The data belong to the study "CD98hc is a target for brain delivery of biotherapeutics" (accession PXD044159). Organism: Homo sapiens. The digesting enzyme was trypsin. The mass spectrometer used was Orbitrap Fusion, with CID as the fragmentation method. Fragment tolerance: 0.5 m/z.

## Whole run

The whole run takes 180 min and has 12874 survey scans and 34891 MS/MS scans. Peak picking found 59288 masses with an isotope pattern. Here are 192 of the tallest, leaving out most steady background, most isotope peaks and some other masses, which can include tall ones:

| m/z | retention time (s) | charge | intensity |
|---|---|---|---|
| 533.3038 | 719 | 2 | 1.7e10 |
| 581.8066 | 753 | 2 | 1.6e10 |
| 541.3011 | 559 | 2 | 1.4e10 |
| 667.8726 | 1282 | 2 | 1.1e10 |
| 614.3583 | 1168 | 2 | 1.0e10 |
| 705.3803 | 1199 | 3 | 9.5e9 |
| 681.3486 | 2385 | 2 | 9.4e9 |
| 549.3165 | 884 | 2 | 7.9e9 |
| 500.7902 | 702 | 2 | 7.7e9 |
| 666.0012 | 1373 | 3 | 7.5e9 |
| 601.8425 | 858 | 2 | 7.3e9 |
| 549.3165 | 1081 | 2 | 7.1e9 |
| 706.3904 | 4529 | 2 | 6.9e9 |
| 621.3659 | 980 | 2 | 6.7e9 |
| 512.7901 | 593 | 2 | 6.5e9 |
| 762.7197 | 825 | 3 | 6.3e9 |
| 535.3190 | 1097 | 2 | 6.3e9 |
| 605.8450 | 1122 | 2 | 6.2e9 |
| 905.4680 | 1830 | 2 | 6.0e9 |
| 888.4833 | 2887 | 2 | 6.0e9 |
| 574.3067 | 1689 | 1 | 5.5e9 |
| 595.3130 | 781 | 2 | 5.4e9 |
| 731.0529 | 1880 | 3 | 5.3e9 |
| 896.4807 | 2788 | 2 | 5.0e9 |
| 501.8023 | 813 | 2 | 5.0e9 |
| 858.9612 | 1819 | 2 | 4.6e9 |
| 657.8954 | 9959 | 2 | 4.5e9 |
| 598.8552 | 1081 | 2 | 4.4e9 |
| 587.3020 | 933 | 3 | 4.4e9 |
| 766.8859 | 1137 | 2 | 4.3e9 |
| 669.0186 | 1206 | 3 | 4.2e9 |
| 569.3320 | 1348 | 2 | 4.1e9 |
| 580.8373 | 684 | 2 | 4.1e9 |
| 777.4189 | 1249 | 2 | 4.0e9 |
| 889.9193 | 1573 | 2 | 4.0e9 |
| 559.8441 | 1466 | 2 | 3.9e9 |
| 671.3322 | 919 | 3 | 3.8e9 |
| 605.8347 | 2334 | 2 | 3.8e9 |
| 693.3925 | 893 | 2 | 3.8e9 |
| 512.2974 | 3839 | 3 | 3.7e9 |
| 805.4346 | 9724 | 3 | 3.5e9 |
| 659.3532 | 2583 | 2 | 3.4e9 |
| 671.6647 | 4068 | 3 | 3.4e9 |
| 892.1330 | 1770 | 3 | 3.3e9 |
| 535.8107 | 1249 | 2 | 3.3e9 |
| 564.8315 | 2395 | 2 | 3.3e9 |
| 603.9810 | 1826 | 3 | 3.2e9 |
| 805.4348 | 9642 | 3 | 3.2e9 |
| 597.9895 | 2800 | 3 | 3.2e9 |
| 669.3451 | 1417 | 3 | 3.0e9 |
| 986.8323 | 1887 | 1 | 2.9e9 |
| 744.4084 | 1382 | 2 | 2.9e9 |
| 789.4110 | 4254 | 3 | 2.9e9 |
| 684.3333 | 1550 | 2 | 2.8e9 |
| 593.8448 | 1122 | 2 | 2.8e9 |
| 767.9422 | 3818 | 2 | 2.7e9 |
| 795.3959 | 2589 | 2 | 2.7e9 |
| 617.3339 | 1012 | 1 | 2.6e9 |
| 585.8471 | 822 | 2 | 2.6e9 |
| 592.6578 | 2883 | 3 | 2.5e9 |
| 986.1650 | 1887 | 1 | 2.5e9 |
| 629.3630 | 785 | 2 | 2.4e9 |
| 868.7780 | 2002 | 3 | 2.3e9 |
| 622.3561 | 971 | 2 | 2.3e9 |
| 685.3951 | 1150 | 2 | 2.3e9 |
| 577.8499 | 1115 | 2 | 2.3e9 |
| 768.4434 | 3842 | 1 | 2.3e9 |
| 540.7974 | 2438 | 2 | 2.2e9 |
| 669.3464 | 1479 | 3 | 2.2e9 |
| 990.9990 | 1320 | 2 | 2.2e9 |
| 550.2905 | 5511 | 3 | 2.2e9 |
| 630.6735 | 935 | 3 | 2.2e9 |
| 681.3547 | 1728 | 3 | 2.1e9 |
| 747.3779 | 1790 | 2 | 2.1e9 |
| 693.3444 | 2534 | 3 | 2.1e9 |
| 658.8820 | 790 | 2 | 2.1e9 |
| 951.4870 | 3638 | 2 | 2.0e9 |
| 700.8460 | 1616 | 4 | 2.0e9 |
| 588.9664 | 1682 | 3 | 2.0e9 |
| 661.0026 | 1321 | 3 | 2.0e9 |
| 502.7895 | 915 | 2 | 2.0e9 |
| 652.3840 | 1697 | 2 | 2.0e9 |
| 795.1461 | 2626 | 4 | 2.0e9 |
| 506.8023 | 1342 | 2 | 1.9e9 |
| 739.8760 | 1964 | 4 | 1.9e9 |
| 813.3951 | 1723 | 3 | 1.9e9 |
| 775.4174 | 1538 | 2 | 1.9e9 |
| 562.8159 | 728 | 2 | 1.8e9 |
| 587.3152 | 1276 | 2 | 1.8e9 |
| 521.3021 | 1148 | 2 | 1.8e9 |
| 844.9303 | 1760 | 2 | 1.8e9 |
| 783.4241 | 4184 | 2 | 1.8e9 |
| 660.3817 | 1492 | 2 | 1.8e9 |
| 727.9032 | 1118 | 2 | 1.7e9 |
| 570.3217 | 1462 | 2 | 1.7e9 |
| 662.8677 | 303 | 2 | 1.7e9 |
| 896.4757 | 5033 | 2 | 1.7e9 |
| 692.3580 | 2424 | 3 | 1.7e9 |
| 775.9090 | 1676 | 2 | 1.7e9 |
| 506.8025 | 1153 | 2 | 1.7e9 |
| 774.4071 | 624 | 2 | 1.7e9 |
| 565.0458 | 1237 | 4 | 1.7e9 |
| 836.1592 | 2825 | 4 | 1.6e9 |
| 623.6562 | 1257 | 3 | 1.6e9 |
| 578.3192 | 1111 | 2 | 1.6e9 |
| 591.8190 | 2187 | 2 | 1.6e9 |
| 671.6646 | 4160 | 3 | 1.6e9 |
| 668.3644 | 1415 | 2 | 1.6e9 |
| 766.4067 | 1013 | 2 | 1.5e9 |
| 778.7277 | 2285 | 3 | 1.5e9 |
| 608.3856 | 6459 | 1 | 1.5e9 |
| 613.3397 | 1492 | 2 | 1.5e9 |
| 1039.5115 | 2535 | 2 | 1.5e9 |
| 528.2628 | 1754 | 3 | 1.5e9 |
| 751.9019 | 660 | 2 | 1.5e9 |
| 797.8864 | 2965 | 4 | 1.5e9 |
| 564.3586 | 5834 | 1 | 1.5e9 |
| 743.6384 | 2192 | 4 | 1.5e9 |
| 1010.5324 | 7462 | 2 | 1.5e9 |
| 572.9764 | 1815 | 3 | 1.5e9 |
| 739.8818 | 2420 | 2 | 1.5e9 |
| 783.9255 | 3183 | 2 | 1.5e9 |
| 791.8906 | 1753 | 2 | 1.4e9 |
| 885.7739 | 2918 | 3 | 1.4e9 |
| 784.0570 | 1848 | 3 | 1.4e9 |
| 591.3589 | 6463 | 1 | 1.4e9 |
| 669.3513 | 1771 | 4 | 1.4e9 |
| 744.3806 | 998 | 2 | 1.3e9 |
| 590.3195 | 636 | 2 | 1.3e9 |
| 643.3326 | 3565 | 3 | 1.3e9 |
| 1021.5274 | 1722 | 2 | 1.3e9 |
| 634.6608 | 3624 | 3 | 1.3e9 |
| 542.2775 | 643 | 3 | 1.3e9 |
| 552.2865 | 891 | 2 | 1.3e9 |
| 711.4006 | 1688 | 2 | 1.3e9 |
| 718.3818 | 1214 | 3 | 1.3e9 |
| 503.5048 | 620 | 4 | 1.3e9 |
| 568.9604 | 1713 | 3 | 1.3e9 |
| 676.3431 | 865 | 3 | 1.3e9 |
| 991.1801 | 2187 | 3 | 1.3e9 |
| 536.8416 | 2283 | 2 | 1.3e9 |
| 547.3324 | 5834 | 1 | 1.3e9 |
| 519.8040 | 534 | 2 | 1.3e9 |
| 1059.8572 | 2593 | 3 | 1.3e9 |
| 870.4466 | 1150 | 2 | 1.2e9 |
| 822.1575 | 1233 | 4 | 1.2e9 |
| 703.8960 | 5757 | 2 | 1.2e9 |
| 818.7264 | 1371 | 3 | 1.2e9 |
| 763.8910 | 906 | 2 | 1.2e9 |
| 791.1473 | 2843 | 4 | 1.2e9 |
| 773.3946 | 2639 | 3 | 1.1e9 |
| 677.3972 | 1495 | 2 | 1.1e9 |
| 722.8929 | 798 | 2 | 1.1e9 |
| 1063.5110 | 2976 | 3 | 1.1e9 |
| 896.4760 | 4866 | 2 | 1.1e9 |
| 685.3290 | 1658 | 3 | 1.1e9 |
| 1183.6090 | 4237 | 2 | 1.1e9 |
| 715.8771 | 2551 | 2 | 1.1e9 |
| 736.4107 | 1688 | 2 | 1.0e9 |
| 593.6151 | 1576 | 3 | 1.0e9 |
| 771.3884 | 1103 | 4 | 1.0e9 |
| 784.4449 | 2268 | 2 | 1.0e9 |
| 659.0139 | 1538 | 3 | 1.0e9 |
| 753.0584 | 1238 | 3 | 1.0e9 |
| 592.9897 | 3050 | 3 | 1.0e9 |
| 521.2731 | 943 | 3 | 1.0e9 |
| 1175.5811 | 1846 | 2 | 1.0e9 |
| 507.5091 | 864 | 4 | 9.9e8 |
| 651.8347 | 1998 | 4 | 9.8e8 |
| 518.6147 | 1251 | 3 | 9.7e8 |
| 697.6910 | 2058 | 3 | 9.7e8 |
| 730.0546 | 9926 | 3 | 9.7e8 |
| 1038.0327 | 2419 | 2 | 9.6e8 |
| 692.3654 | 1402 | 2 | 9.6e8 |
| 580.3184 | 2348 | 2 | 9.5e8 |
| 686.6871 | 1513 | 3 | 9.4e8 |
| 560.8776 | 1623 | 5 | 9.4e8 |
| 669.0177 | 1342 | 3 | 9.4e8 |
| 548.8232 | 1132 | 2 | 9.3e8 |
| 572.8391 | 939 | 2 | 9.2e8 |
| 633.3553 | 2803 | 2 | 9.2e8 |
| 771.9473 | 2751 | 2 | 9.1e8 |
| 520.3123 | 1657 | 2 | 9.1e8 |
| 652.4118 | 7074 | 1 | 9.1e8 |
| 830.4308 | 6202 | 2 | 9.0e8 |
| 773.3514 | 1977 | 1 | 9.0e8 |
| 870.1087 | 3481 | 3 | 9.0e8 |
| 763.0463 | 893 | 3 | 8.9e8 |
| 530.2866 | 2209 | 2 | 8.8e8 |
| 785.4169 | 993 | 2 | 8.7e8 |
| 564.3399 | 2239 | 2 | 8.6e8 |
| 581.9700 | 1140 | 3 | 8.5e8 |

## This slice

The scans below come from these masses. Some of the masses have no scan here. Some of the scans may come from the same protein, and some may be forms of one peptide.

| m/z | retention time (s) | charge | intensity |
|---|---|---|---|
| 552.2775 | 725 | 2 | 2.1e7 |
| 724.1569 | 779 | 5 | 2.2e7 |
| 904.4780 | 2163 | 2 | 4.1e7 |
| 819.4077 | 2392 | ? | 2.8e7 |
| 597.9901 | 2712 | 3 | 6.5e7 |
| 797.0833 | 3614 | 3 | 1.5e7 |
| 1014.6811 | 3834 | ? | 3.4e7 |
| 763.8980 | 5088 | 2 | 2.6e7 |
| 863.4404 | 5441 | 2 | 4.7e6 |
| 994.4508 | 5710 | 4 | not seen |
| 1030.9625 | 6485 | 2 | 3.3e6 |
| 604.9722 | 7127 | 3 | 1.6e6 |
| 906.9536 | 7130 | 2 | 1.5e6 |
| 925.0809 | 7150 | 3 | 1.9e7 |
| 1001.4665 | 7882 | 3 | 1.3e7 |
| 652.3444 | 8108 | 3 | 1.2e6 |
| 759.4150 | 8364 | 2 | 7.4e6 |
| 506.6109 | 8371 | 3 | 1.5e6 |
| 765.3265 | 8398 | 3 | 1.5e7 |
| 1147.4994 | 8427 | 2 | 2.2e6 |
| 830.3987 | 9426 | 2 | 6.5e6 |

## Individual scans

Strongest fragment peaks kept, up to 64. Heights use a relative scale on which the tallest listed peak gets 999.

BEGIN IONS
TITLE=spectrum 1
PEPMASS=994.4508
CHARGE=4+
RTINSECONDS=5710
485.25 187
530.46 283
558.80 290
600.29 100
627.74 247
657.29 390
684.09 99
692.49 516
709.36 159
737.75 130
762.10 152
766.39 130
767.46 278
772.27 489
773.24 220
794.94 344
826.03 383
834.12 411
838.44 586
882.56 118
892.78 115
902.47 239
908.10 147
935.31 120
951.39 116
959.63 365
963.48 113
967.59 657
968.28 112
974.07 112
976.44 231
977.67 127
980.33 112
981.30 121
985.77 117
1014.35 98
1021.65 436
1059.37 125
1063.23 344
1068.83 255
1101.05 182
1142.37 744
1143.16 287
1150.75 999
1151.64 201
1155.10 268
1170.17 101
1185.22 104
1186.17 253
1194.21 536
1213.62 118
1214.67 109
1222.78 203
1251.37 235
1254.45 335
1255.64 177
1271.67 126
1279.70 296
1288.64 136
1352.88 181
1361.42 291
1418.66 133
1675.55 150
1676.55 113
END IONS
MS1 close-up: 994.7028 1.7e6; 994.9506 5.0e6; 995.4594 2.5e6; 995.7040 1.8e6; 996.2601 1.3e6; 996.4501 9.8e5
Call: [TMT6plex]-GPQGHQGPAGPP[Oxidation]GPP[Oxidation]GP[Oxidation]P[Oxidation]GPP[Oxidation]GVSGGGYDFGYDGDFYR
How sure: 45%
Competing matches: [TMT6plex]-GPQGHQGPAGPP[Oxidation]GP[Oxidation]P[Oxidation]GPP[Oxidation]GPP[Oxidation]GVSGGGYDFGYDGDFYR, probability 10%; [TMT6plex]-GPQGHQGPAGPP[Oxidation]GPP[Oxidation]GPP[Oxidation]GP[Oxidation]P[Oxidation]GVSGGGYDFGYDGDFYR, probability 5%; something else, probability 40%
The peaks do not settle the modification site.
Marked peaks (first sequence):
485.25	y3
530.46	b9++
558.80	b10++
600.29	y4
627.74	y10++
657.29	y5
692.49	b13++
709.36	y11++
737.75	y12++
766.39	y13++
772.27	y6
773.24	y6 13C
794.94	y14++
826.03	b16++
838.44	y15++
882.56	b17++
935.31	y7
967.59	b19++
1021.65	y19++
1059.37	b9
1101.05	b22++
1150.75	b23++
1185.22	b24-H2O++
1194.21	b24++
1213.62	b11
1214.67	b11 13C
1222.78	b25++
1251.37	b26++
1254.45	y10
1255.64	y10 13C
1279.70	b27++
1361.42	b28++
1418.66	b29++
1675.55	y15
1676.55	y15 13C

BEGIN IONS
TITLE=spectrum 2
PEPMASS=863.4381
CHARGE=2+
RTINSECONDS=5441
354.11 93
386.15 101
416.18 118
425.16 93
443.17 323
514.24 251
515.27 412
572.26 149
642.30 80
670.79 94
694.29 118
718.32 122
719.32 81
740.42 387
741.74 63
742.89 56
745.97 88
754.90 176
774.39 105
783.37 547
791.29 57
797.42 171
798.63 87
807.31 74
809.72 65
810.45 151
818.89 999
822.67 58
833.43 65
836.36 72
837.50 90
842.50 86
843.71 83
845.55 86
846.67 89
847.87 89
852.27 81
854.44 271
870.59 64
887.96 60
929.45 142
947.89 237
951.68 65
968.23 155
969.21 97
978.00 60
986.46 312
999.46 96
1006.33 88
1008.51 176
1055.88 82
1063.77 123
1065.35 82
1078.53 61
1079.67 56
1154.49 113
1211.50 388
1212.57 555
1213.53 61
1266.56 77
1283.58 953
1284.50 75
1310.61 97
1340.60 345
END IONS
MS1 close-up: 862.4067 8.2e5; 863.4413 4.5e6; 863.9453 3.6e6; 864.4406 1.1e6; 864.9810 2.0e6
Call: [TMT6plex]-GEVGPAGPNGFAGPAGAA
How sure: 99%
Competing matches: -
Marked peaks:
386.15	y5
416.18	b2
425.16	y6-H2O
443.17	y6
514.24	y7
515.27	b3
572.26	b4
718.32	y9
740.42	b6
797.42	b7
854.44	prec-H2O++
929.45	y11
986.46	y12
1008.51	b9
1154.49	y14
1211.50	y15
1212.57	b11
1213.53	b11 13C
1266.56	b12-NH3
1283.58	b12
1284.50	b12 13C
1310.61	y16
1340.60	b13

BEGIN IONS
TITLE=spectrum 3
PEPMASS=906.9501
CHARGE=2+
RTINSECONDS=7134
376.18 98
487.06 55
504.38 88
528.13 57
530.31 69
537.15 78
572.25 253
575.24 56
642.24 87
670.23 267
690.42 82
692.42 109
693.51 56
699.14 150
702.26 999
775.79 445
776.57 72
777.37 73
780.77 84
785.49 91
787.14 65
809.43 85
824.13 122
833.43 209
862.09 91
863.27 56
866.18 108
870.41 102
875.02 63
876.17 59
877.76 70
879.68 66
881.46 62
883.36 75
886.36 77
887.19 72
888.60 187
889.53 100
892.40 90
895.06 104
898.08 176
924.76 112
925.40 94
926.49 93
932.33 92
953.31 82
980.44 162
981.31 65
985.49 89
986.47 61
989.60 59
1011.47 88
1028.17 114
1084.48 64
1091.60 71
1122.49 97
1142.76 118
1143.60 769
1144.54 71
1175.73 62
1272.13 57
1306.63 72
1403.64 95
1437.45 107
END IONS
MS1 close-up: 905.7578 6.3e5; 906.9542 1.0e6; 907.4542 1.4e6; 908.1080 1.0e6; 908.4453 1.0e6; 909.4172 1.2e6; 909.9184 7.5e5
Call: FDFPYPNVEEAQK[TMT6plex]
How sure: 99%
Competing matches: -
Marked peaks:
376.18	y1
504.38	y2
572.25	y8++
575.24	y3
642.24	a5
670.23	b5
702.26	y10++
775.79	y11++
833.43	y5
881.46	b7
898.08	prec-H2O++
932.33	y6
980.44	b8
981.31	b8 13C
1143.60	y8
1144.54	y8 13C
1306.63	y9
1403.64	y10
1437.45	b12

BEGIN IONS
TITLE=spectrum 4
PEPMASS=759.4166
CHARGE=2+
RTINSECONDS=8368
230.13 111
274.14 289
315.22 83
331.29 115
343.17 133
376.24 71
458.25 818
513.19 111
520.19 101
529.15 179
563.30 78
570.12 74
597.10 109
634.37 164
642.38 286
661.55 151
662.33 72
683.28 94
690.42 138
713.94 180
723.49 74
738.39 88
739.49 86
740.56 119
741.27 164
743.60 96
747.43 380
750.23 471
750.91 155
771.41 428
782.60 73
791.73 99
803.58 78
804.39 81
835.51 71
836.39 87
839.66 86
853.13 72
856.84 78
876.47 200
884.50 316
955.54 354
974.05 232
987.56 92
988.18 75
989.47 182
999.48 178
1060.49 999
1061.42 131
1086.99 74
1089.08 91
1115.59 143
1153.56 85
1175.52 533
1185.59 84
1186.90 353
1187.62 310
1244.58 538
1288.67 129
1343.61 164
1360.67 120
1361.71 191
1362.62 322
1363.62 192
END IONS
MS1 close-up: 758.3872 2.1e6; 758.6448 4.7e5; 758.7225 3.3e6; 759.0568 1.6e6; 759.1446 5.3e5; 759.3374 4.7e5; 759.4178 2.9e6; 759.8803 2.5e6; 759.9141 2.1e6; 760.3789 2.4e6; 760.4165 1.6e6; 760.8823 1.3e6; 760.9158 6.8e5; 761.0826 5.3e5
Call: [TMT6plex]-LDALEIAC[Carbamidomethyl]EVR
How sure: 99%
Competing matches: -
Marked peaks:
274.14	y2
315.22	a1
343.17	b1
458.25	b2
529.15	b3
563.30	y4
634.37	y5
642.38	b4
747.43	y6
750.23	prec-H2O++
771.41	b5
876.47	y7
884.50	b6
955.54	b7
989.47	y8
1060.49	y9
1061.42	y9 13C
1115.59	b8
1175.52	y10
1244.58	b9
1343.61	b10

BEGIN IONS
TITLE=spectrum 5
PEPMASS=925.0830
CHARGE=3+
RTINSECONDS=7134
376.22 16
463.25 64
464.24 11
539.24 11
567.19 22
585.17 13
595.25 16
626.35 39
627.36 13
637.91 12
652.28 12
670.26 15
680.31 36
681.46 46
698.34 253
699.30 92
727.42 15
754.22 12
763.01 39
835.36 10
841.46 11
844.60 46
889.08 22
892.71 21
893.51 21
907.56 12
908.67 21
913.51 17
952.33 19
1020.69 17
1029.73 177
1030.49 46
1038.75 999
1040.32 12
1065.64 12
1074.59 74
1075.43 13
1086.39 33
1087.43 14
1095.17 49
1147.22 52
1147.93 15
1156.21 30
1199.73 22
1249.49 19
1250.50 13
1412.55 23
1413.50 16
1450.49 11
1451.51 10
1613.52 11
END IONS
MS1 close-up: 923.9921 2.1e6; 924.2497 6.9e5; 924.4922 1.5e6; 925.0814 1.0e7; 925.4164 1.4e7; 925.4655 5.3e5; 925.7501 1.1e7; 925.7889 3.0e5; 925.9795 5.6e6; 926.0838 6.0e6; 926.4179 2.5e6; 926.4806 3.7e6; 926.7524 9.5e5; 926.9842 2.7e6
Call: EDGPWIPYQYYSGSC[Carbamidomethyl]ENTYSK[TMT6plex]
How sure: 99%
Competing matches: -
Marked peaks:
463.25	y2
464.24	y2 13C
567.19	b5-H2O
626.35	y3
627.36	y3 13C
680.31	b6-H2O
681.46	y10++
698.34	b6
699.30	b6 13C
763.01	y11++
844.60	y12++
893.51	b15-H2O++
908.67	y13++
1029.73	y15-H2O++ or y15-NH3++
1038.75	y15++
1074.59	b18++
1086.39	b9
1087.43	b9 13C
1095.17	y16++
1156.21	b19++
1199.73	b20++
1249.49	b10
1250.50	b10 13C
1412.55	b11
1413.50	b11 13C

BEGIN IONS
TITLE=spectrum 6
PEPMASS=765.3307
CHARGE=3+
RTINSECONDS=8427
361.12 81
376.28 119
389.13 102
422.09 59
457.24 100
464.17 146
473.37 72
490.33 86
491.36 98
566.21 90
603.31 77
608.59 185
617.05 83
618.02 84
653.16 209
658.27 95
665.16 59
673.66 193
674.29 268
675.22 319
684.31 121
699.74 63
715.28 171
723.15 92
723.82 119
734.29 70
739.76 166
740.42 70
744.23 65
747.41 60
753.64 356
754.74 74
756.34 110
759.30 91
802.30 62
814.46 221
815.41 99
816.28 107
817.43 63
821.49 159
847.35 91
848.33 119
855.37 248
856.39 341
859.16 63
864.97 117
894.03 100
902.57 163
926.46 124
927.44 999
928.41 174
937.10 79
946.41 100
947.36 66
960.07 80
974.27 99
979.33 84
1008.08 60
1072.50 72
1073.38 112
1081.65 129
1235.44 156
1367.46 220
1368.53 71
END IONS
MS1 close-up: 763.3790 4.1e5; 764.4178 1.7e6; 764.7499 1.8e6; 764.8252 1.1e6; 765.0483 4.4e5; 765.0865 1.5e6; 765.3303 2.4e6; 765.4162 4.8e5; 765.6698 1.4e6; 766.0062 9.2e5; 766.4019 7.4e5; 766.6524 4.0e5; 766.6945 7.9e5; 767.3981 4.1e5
Call: [TMT6plex]-EDGPWIPYQYYSGSC[Carbamidomethyl]EN
How sure: 90%
Competing matches: -
Marked peaks:
422.09	y3
566.21	y5
653.16	y6
658.27	b9++
675.22	y11-H2O++
739.76	b10++
759.30	prec-H2O+++
814.46	b5
815.41	b5 13C
816.28	y7
817.43	y7 13C
821.49	b11++
856.39	b12-H2O++
864.97	b12++
927.44	b6
928.41	b6 13C
937.10	b14++
979.33	y8
1008.08	b15-H2O++
1072.50	b16-H2O++
1081.65	b16++
1367.46	y11
1368.53	y11 13C

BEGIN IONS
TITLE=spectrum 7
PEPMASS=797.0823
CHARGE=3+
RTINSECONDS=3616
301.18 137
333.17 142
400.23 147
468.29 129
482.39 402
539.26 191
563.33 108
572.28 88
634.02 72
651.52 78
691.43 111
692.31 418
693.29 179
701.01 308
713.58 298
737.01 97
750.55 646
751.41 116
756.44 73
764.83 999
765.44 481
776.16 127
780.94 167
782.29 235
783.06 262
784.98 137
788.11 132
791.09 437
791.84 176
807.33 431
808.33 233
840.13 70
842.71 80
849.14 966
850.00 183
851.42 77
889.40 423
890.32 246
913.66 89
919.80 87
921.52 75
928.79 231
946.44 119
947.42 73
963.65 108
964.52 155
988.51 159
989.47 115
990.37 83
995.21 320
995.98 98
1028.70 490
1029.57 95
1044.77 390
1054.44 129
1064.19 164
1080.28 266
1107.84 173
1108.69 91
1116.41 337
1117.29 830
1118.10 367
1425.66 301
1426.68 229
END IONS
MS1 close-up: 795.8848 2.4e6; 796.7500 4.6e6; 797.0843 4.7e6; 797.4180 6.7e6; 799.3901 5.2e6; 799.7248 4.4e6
Call: [TMT6plex]-AVYEDRPPGSVVPTSAAEASR picked at isotope +1
How sure: 85%
Competing matches: something else, probability 15%
Marked peaks:
301.18	b1
333.17	y3
400.23	b2
482.39	b6++
563.33	b3
651.52	b10++
691.43	y7
692.31	b4
693.29	b4 13C
701.01	b11++
713.58	y15++
750.55	b12++
791.84	y16++
807.33	b5
808.33	b5 13C
849.14	y17++
889.40	y9
890.32	y9 13C
913.66	y18++
928.79	b16++
946.44	b6-NH3
947.42	b6-NH3 13C
988.51	y10
989.47	y10 13C
995.21	y19++
1028.70	b18++
1044.77	y20++
1064.19	b19++
1107.84	b20++
1425.66	y15
1426.68	y15 13C

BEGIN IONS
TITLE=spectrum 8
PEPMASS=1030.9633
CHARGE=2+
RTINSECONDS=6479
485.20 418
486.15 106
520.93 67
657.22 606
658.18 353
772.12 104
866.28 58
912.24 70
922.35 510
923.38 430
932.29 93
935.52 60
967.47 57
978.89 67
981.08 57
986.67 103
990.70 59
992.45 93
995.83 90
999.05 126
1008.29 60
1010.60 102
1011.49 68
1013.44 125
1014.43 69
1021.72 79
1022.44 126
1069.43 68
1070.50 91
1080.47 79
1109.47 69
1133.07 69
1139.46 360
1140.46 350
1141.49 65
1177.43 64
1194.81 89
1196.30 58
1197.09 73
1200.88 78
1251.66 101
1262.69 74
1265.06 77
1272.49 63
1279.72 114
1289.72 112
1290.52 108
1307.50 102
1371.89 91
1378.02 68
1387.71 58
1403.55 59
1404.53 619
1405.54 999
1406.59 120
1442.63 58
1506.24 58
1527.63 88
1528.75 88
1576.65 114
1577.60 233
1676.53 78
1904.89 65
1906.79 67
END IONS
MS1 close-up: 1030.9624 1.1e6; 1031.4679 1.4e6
Call: [TMT6plex]-GVSGGGYDFGYDGDFYR
How sure: 90%
Competing matches: -
Marked peaks:
485.20	y3
486.15	y3 13C
657.22	y5
772.12	y6
922.35	b8
935.52	y7
992.45	y8
1069.43	b9
1109.47	b10-NH3
1139.46	y9
1272.49	b11-NH3
1289.72	b11
1290.52	b11 13C
1404.53	b12
1576.65	b14

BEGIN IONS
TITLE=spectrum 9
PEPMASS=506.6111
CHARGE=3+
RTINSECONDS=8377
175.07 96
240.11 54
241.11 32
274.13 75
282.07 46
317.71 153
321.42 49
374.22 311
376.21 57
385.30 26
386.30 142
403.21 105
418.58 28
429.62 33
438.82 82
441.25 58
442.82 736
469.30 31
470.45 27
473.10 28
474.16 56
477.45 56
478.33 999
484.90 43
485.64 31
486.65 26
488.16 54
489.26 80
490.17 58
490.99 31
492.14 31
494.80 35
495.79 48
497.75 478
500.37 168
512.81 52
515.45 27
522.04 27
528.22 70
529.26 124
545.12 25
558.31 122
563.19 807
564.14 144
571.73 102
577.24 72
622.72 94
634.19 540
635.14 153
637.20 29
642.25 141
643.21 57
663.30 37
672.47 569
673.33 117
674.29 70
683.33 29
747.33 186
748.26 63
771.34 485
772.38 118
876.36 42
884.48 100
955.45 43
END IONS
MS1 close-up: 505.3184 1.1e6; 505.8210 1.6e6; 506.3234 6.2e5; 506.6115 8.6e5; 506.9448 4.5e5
Same neutral mass as scan 4, at another charge and at about the same time. The peaks in common include scan 4's b5, b6, b7, y2, y4, y5, y6 and y7.
Call: [TMT6plex]-LDALEIAC[Carbamidomethyl]EVR
How sure: 99%
Competing matches: -
Marked peaks:
175.07	y1
274.13	y2
282.07	y4++
317.71	y5++
374.22	y6++
386.30	b5++
403.21	y3
438.82	y7++
442.82	b6++
478.33	b7++
529.26	b3
558.31	b8++
563.19	y4
564.14	y4 13C
622.72	b9++
634.19	y5
635.14	y5 13C
642.25	b4
643.21	b4 13C
663.30	b10-H2O++
672.47	b10++
747.33	y6
748.26	y6 13C
771.34	b5
772.38	b5 13C
876.36	y7
884.48	b6
955.45	b7

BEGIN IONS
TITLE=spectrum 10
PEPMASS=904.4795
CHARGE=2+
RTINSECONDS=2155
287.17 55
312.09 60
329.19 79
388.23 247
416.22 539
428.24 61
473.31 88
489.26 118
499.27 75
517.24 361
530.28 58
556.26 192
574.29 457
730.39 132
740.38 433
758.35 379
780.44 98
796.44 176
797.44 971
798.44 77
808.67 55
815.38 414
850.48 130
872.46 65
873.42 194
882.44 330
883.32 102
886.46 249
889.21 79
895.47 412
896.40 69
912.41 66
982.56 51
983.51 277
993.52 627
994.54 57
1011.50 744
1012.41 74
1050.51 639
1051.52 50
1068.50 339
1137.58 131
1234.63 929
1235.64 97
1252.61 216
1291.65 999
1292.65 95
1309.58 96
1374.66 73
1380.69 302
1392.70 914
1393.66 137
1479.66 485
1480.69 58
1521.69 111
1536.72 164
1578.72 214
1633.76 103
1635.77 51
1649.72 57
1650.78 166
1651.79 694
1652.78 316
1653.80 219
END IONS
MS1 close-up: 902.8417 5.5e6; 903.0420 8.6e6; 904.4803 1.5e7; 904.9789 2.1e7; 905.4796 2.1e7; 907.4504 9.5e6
Call: [TMT6plex]-GETGPSGPVGP[Oxidation]AGAVGPR
How sure: 75%
Competing matches: something else, probability 25%
Marked peaks:
287.17	b1
312.09	y3-NH3
329.19	y3
388.23	a2
416.22	b2
428.24	y4
489.26	a3
517.24	b3
556.26	y6 or b4-H2O
574.29	b4
730.39	a6
740.38	y8
758.35	b6
780.44	y9-NH3
797.44	y9
798.44	y9 13C
815.38	b7
895.47	prec-H2O++
912.41	b8
983.51	a9
993.52	y11
994.54	y11 13C
1011.50	b9
1012.41	b9 13C
1050.51	y12
1068.50	b10
1137.58	y13
1234.63	y14
1235.64	y14 13C
1252.61	b12
1291.65	y15
1292.65	y15 13C
1309.58	b13
1374.66	y16-H2O
1380.69	b14
1392.70	y16
1393.66	y16 13C
1479.66	b15
1480.69	b15 13C
1521.69	y17
1536.72	b16
1633.76	b17

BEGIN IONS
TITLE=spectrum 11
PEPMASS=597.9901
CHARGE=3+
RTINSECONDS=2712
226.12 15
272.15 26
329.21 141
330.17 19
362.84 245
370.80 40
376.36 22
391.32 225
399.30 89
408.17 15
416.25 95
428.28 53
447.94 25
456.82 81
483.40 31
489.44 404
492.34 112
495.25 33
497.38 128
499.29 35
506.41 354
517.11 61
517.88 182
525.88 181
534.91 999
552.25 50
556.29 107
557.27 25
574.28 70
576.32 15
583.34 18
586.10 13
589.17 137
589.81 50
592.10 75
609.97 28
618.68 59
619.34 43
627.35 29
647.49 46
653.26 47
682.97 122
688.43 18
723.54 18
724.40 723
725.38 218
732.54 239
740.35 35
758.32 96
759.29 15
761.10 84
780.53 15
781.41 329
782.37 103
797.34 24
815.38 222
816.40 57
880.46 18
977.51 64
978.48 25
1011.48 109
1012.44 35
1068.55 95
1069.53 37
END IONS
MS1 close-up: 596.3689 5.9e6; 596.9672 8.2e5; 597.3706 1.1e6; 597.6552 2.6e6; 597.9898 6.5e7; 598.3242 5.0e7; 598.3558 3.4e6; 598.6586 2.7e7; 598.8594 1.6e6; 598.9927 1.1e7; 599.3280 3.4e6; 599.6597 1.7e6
Call: [TMT6plex]-GETGPSGPVGPAGAVGPR
How sure: 99%
Competing matches: -
Marked peaks:
272.15	y2
329.21	y3
362.84	y8++
391.32	y9++
416.25	b2
428.28	y4
456.82	b8++
489.44	y11++
497.38	b9-H2O++
506.41	b9++
517.88	y12++
525.88	b10-H2O++
534.91	b10++
552.25	y13-H2O++
556.29	y6
557.27	y6 13C
574.28	b4
627.35	y7
647.49	b13++
653.26	b5-H2O
682.97	b14++
724.40	y8
725.38	y8 13C
732.54	b15++
740.35	b6-H2O
758.32	b6
759.29	b6 13C
761.10	b16++
781.41	y9
782.37	y9 13C
797.34	b7-H2O
815.38	b7
816.40	b7 13C
880.46	y10
977.51	y11
978.48	y11 13C
1011.48	b9
1012.44	b9 13C
1068.55	b10
1069.53	b10 13C

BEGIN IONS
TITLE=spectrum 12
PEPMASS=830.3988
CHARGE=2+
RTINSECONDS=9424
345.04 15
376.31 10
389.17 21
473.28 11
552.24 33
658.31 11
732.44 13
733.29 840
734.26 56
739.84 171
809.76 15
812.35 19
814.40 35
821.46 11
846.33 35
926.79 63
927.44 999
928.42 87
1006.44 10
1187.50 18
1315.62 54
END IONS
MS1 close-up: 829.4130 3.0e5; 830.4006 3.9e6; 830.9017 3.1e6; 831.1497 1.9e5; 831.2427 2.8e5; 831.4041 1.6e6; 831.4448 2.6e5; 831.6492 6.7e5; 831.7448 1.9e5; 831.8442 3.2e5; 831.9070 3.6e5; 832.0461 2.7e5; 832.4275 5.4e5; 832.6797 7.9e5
Relative to scan 6, the neutral mass is about 634.19 Da lighter. Shared peaks include scan 6's b5, b6 and b10++. Moved by the same mass: that scan's y8 to 345.04 (y2 here), y11 to 733.29 (y5 here).
Call: [TMT6plex]-EDGPWIPYQYY
How sure: 90%
Competing matches: -
Marked peaks:
345.04	y2
733.29	y5
734.26	y5 13C
739.84	b10++
814.40	b5
846.33	y6
927.44	b6
928.42	b6 13C
1006.44	b7-H2O
1187.50	b8
1315.62	b9

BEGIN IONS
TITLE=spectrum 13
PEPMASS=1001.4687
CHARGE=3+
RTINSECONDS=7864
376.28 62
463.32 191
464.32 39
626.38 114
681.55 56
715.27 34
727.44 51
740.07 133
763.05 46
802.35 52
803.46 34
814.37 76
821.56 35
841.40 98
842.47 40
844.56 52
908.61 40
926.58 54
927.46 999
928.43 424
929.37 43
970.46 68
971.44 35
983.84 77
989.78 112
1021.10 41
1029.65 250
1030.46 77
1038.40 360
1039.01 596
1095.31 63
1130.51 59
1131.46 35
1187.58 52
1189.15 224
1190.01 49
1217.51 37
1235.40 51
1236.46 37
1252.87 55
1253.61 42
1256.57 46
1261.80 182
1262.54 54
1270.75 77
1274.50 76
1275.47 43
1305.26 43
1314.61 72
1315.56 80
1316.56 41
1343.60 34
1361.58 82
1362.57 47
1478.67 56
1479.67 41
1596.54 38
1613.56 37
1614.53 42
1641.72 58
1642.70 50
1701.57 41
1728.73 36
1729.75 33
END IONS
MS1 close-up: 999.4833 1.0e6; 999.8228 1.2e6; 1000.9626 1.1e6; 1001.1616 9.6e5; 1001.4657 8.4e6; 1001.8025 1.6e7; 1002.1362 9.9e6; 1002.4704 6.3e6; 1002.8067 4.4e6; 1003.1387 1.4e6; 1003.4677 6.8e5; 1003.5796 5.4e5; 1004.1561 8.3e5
Compared with scan 5, this peptide measures about 229.16 Da heavier. Shared peaks include that scan's y2, y3, y11++, y12++, y13++ and y15++. Moved by the same mass, divided by the ion's charge: that scan's b6 to 927.46, b9 to 1315.56, b10 to 1478.67, b11 to 1641.72, b18++ to 1189.15.
Call: [TMT6plex]-EDGPWIPYQYYSGSC[Carbamidomethyl]ENTYSK[TMT6plex]
How sure: 99%
Competing matches: -
Marked peaks:
376.28	y1
463.32	y2
464.32	y2 13C
626.38	y3
727.44	y4
740.07	b10++
763.05	y11++
814.37	b5
821.56	b11++
841.40	y5
842.47	y5 13C
844.56	y12++
908.61	y13++
927.46	b6
928.43	b6 13C
970.46	y6
971.44	y6 13C
989.78	y14++
1029.65	y15-H2O++
1038.40	y15++
1130.51	y7
1131.46	y7 13C
1187.58	b8
1189.15	b18++
1217.51	y8
1261.80	b19-H2O++
1270.75	b19++
1274.50	y9
1275.47	y9 13C
1315.56	b9
1316.56	b9 13C
1343.60	y10-H2O
1361.58	y10
1362.57	y10 13C
1478.67	b10
1479.67	b10 13C
1641.72	b11
1642.70	b11 13C
1728.73	b12
1729.75	b12 13C

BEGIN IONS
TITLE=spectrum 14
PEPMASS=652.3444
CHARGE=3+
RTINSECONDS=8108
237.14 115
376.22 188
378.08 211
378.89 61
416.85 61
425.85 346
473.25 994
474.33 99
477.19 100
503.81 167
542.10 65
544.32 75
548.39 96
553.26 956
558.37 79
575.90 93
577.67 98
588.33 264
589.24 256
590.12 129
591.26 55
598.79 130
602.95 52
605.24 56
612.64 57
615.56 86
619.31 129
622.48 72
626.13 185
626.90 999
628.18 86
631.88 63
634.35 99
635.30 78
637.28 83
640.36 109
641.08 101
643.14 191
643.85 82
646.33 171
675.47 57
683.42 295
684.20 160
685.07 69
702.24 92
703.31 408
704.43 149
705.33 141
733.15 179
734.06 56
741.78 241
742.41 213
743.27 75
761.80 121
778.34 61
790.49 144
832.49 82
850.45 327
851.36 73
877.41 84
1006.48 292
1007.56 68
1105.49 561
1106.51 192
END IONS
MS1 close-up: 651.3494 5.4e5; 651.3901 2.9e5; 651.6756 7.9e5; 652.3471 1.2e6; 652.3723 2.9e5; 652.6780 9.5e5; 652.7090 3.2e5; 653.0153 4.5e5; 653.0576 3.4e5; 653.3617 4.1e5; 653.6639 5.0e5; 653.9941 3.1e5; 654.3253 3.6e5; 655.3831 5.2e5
Call: [TMT6plex]-LNTFGDEVFN[Deamidated]DPK[TMT6plex]
How sure: 98%
Competing matches: -
Marked peaks:
237.14	y2++
376.22	y1
425.85	y5++
473.25	y2
474.33	y2 13C
503.81	b7++
544.32	b8-H2O++
553.26	b8++
558.37	b3
588.33	y3
626.90	b9++
646.33	prec-H2O+++
675.47	b10-H2O++
703.31	y4
704.43	y4 13C
741.78	b11++
790.49	b12++
850.45	y5
851.36	y5 13C
877.41	b6
1006.48	b7
1007.56	b7 13C
1105.49	b8
1106.51	b8 13C

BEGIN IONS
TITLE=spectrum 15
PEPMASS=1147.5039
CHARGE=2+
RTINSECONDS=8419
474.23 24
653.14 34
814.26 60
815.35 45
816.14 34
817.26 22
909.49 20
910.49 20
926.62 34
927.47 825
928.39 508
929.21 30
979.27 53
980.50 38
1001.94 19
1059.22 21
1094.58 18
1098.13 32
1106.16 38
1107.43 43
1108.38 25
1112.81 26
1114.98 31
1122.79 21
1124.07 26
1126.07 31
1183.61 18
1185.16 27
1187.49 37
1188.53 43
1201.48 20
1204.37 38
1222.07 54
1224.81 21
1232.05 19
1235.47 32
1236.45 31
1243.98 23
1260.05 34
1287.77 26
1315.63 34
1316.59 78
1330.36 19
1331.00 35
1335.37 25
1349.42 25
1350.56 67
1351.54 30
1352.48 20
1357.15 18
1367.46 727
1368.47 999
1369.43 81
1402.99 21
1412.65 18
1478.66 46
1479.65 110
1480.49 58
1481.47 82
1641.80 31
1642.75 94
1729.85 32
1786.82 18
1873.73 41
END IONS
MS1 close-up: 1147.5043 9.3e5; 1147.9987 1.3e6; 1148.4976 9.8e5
The same neutral mass as scan 6, at another charge and at about the same time. The peaks in common include scan 6's b5, b6, y6, y8 and y11.
Call: [TMT6plex]-EDGPWIPYQYYSGSC[Carbamidomethyl]EN
How sure: 90%
Competing matches: -
Marked peaks:
474.23	b2
653.14	y6
814.26	b5
909.49	b6-H2O
927.47	b6
928.39	b6 13C
979.27	y8
1107.43	y9
1108.38	y9 13C
1187.49	b8
1315.63	b9
1349.42	y11-H2O
1367.46	y11
1478.66	b10
1641.80	b11

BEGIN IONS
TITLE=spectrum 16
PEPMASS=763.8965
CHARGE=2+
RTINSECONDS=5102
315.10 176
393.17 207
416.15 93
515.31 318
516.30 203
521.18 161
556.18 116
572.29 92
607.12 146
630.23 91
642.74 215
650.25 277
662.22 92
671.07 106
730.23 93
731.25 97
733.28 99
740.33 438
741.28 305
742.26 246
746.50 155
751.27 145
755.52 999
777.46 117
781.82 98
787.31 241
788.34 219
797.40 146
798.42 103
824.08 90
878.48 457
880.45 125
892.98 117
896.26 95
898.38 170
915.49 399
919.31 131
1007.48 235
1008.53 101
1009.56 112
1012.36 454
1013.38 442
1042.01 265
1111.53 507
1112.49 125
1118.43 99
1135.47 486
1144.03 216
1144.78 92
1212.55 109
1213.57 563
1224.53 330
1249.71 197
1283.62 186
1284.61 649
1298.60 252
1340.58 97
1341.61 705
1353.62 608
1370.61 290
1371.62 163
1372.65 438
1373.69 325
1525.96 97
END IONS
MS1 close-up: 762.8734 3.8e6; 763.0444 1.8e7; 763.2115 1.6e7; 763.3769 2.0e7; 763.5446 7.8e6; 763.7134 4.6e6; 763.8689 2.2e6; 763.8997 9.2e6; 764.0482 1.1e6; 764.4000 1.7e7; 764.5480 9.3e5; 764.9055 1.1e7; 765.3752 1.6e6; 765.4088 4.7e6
Compared with scan 2, this peptide measures about 199.08 Da lighter. The peaks in common include scan 2's b2, b3, b4, b6, b7, b11, b12 and b13. Shifted by that mass: scan 2's y7 to 315.10 (y4 here), y11 to 730.23 (y8 here), y12 to 787.31 (y9 here), y15 to 1012.36 (y12 here), y16 to 1111.53 (y13 here).
Call: [TMT6plex]-GEVGPAGPNGFAGPA
How sure: 99%
Competing matches: -
Marked peaks:
315.10	y4
416.15	b2
515.31	b3
572.29	b4
730.23	y8
740.33	b6
787.31	y9
797.40	b7
1012.36	y12
1111.53	y13
1112.49	y13 13C
1212.55	b11
1283.62	b12
1340.58	b13

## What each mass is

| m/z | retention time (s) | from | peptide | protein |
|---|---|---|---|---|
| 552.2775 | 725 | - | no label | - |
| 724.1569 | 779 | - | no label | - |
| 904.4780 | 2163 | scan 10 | [TMT6plex]-GETGPSGPVGP[Oxidation]AGAVGPR (uncertain) | COL1A2, if the peptide is right |
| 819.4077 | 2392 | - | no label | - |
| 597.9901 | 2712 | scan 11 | [TMT6plex]-GETGPSGPVGPAGAVGPR | COL1A2 |
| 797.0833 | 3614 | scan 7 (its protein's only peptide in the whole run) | [TMT6plex]-AVYEDRPPGSVVPTSAAEASR picked at isotope +1 | WDR13 (rests on one peptide) |
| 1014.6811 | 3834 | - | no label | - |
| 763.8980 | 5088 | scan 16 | [TMT6plex]-GEVGPAGPNGFAGPA | COL1A2 |
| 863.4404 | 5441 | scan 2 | [TMT6plex]-GEVGPAGPNGFAGPAGAA | COL1A2 |
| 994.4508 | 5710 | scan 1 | [TMT6plex]-GPQGHQGPAGPP[Oxidation]GPP[Oxidation]GP[Oxidation]P[Oxidation]GPP[Oxidation]GVSGGGYDFGYDGDFYR (only a guess) | COL1A2, if the peptide is right |
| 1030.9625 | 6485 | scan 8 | [TMT6plex]-GVSGGGYDFGYDGDFYR | COL1A2 |
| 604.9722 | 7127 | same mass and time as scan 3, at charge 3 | FDFPYPNVEEAQK[TMT6plex] | CC2D1A |
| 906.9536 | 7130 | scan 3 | FDFPYPNVEEAQK[TMT6plex] | CC2D1A |
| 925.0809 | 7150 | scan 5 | EDGPWIPYQYYSGSC[Carbamidomethyl]ENTYSK[TMT6plex] | LAMC1 |
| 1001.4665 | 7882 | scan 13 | [TMT6plex]-EDGPWIPYQYYSGSC[Carbamidomethyl]ENTYSK[TMT6plex] | LAMC1 |
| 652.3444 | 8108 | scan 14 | [TMT6plex]-LNTFGDEVFN[Deamidated]DPK[TMT6plex] | LAMC1 |
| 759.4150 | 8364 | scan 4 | [TMT6plex]-LDALEIAC[Carbamidomethyl]EVR | CC2D1A |
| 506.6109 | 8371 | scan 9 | [TMT6plex]-LDALEIAC[Carbamidomethyl]EVR | CC2D1A |
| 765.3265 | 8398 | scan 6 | [TMT6plex]-EDGPWIPYQYYSGSC[Carbamidomethyl]EN | LAMC1 |
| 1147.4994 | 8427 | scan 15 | [TMT6plex]-EDGPWIPYQYYSGSC[Carbamidomethyl]EN | LAMC1 |
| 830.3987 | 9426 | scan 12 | [TMT6plex]-EDGPWIPYQYY | LAMC1 |

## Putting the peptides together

- Scans 2, 8, 11 and 16: 4 peptides of Collagen alpha-2(I) chain (COL1A2, P08123). These scans cover residues 715-732, 979-996 and 1102-1118 of its 1366 residues. Scans 1 and 10 may belong here too.
- Scans 3, 4 and 9: 2 peptides of Coiled-coil and C2 domain-containing protein 1A (CC2D1A, Q6P1N0). These scans cover residues 684-696 and 758-768 of its 951 residues.
- Scans 5, 6, 12, 13, 14 and 15: 4 peptides of Laminin subunit gamma-1 (LAMC1, P11047). These scans cover residues 168-188 and 256-268 of its 1609 residues.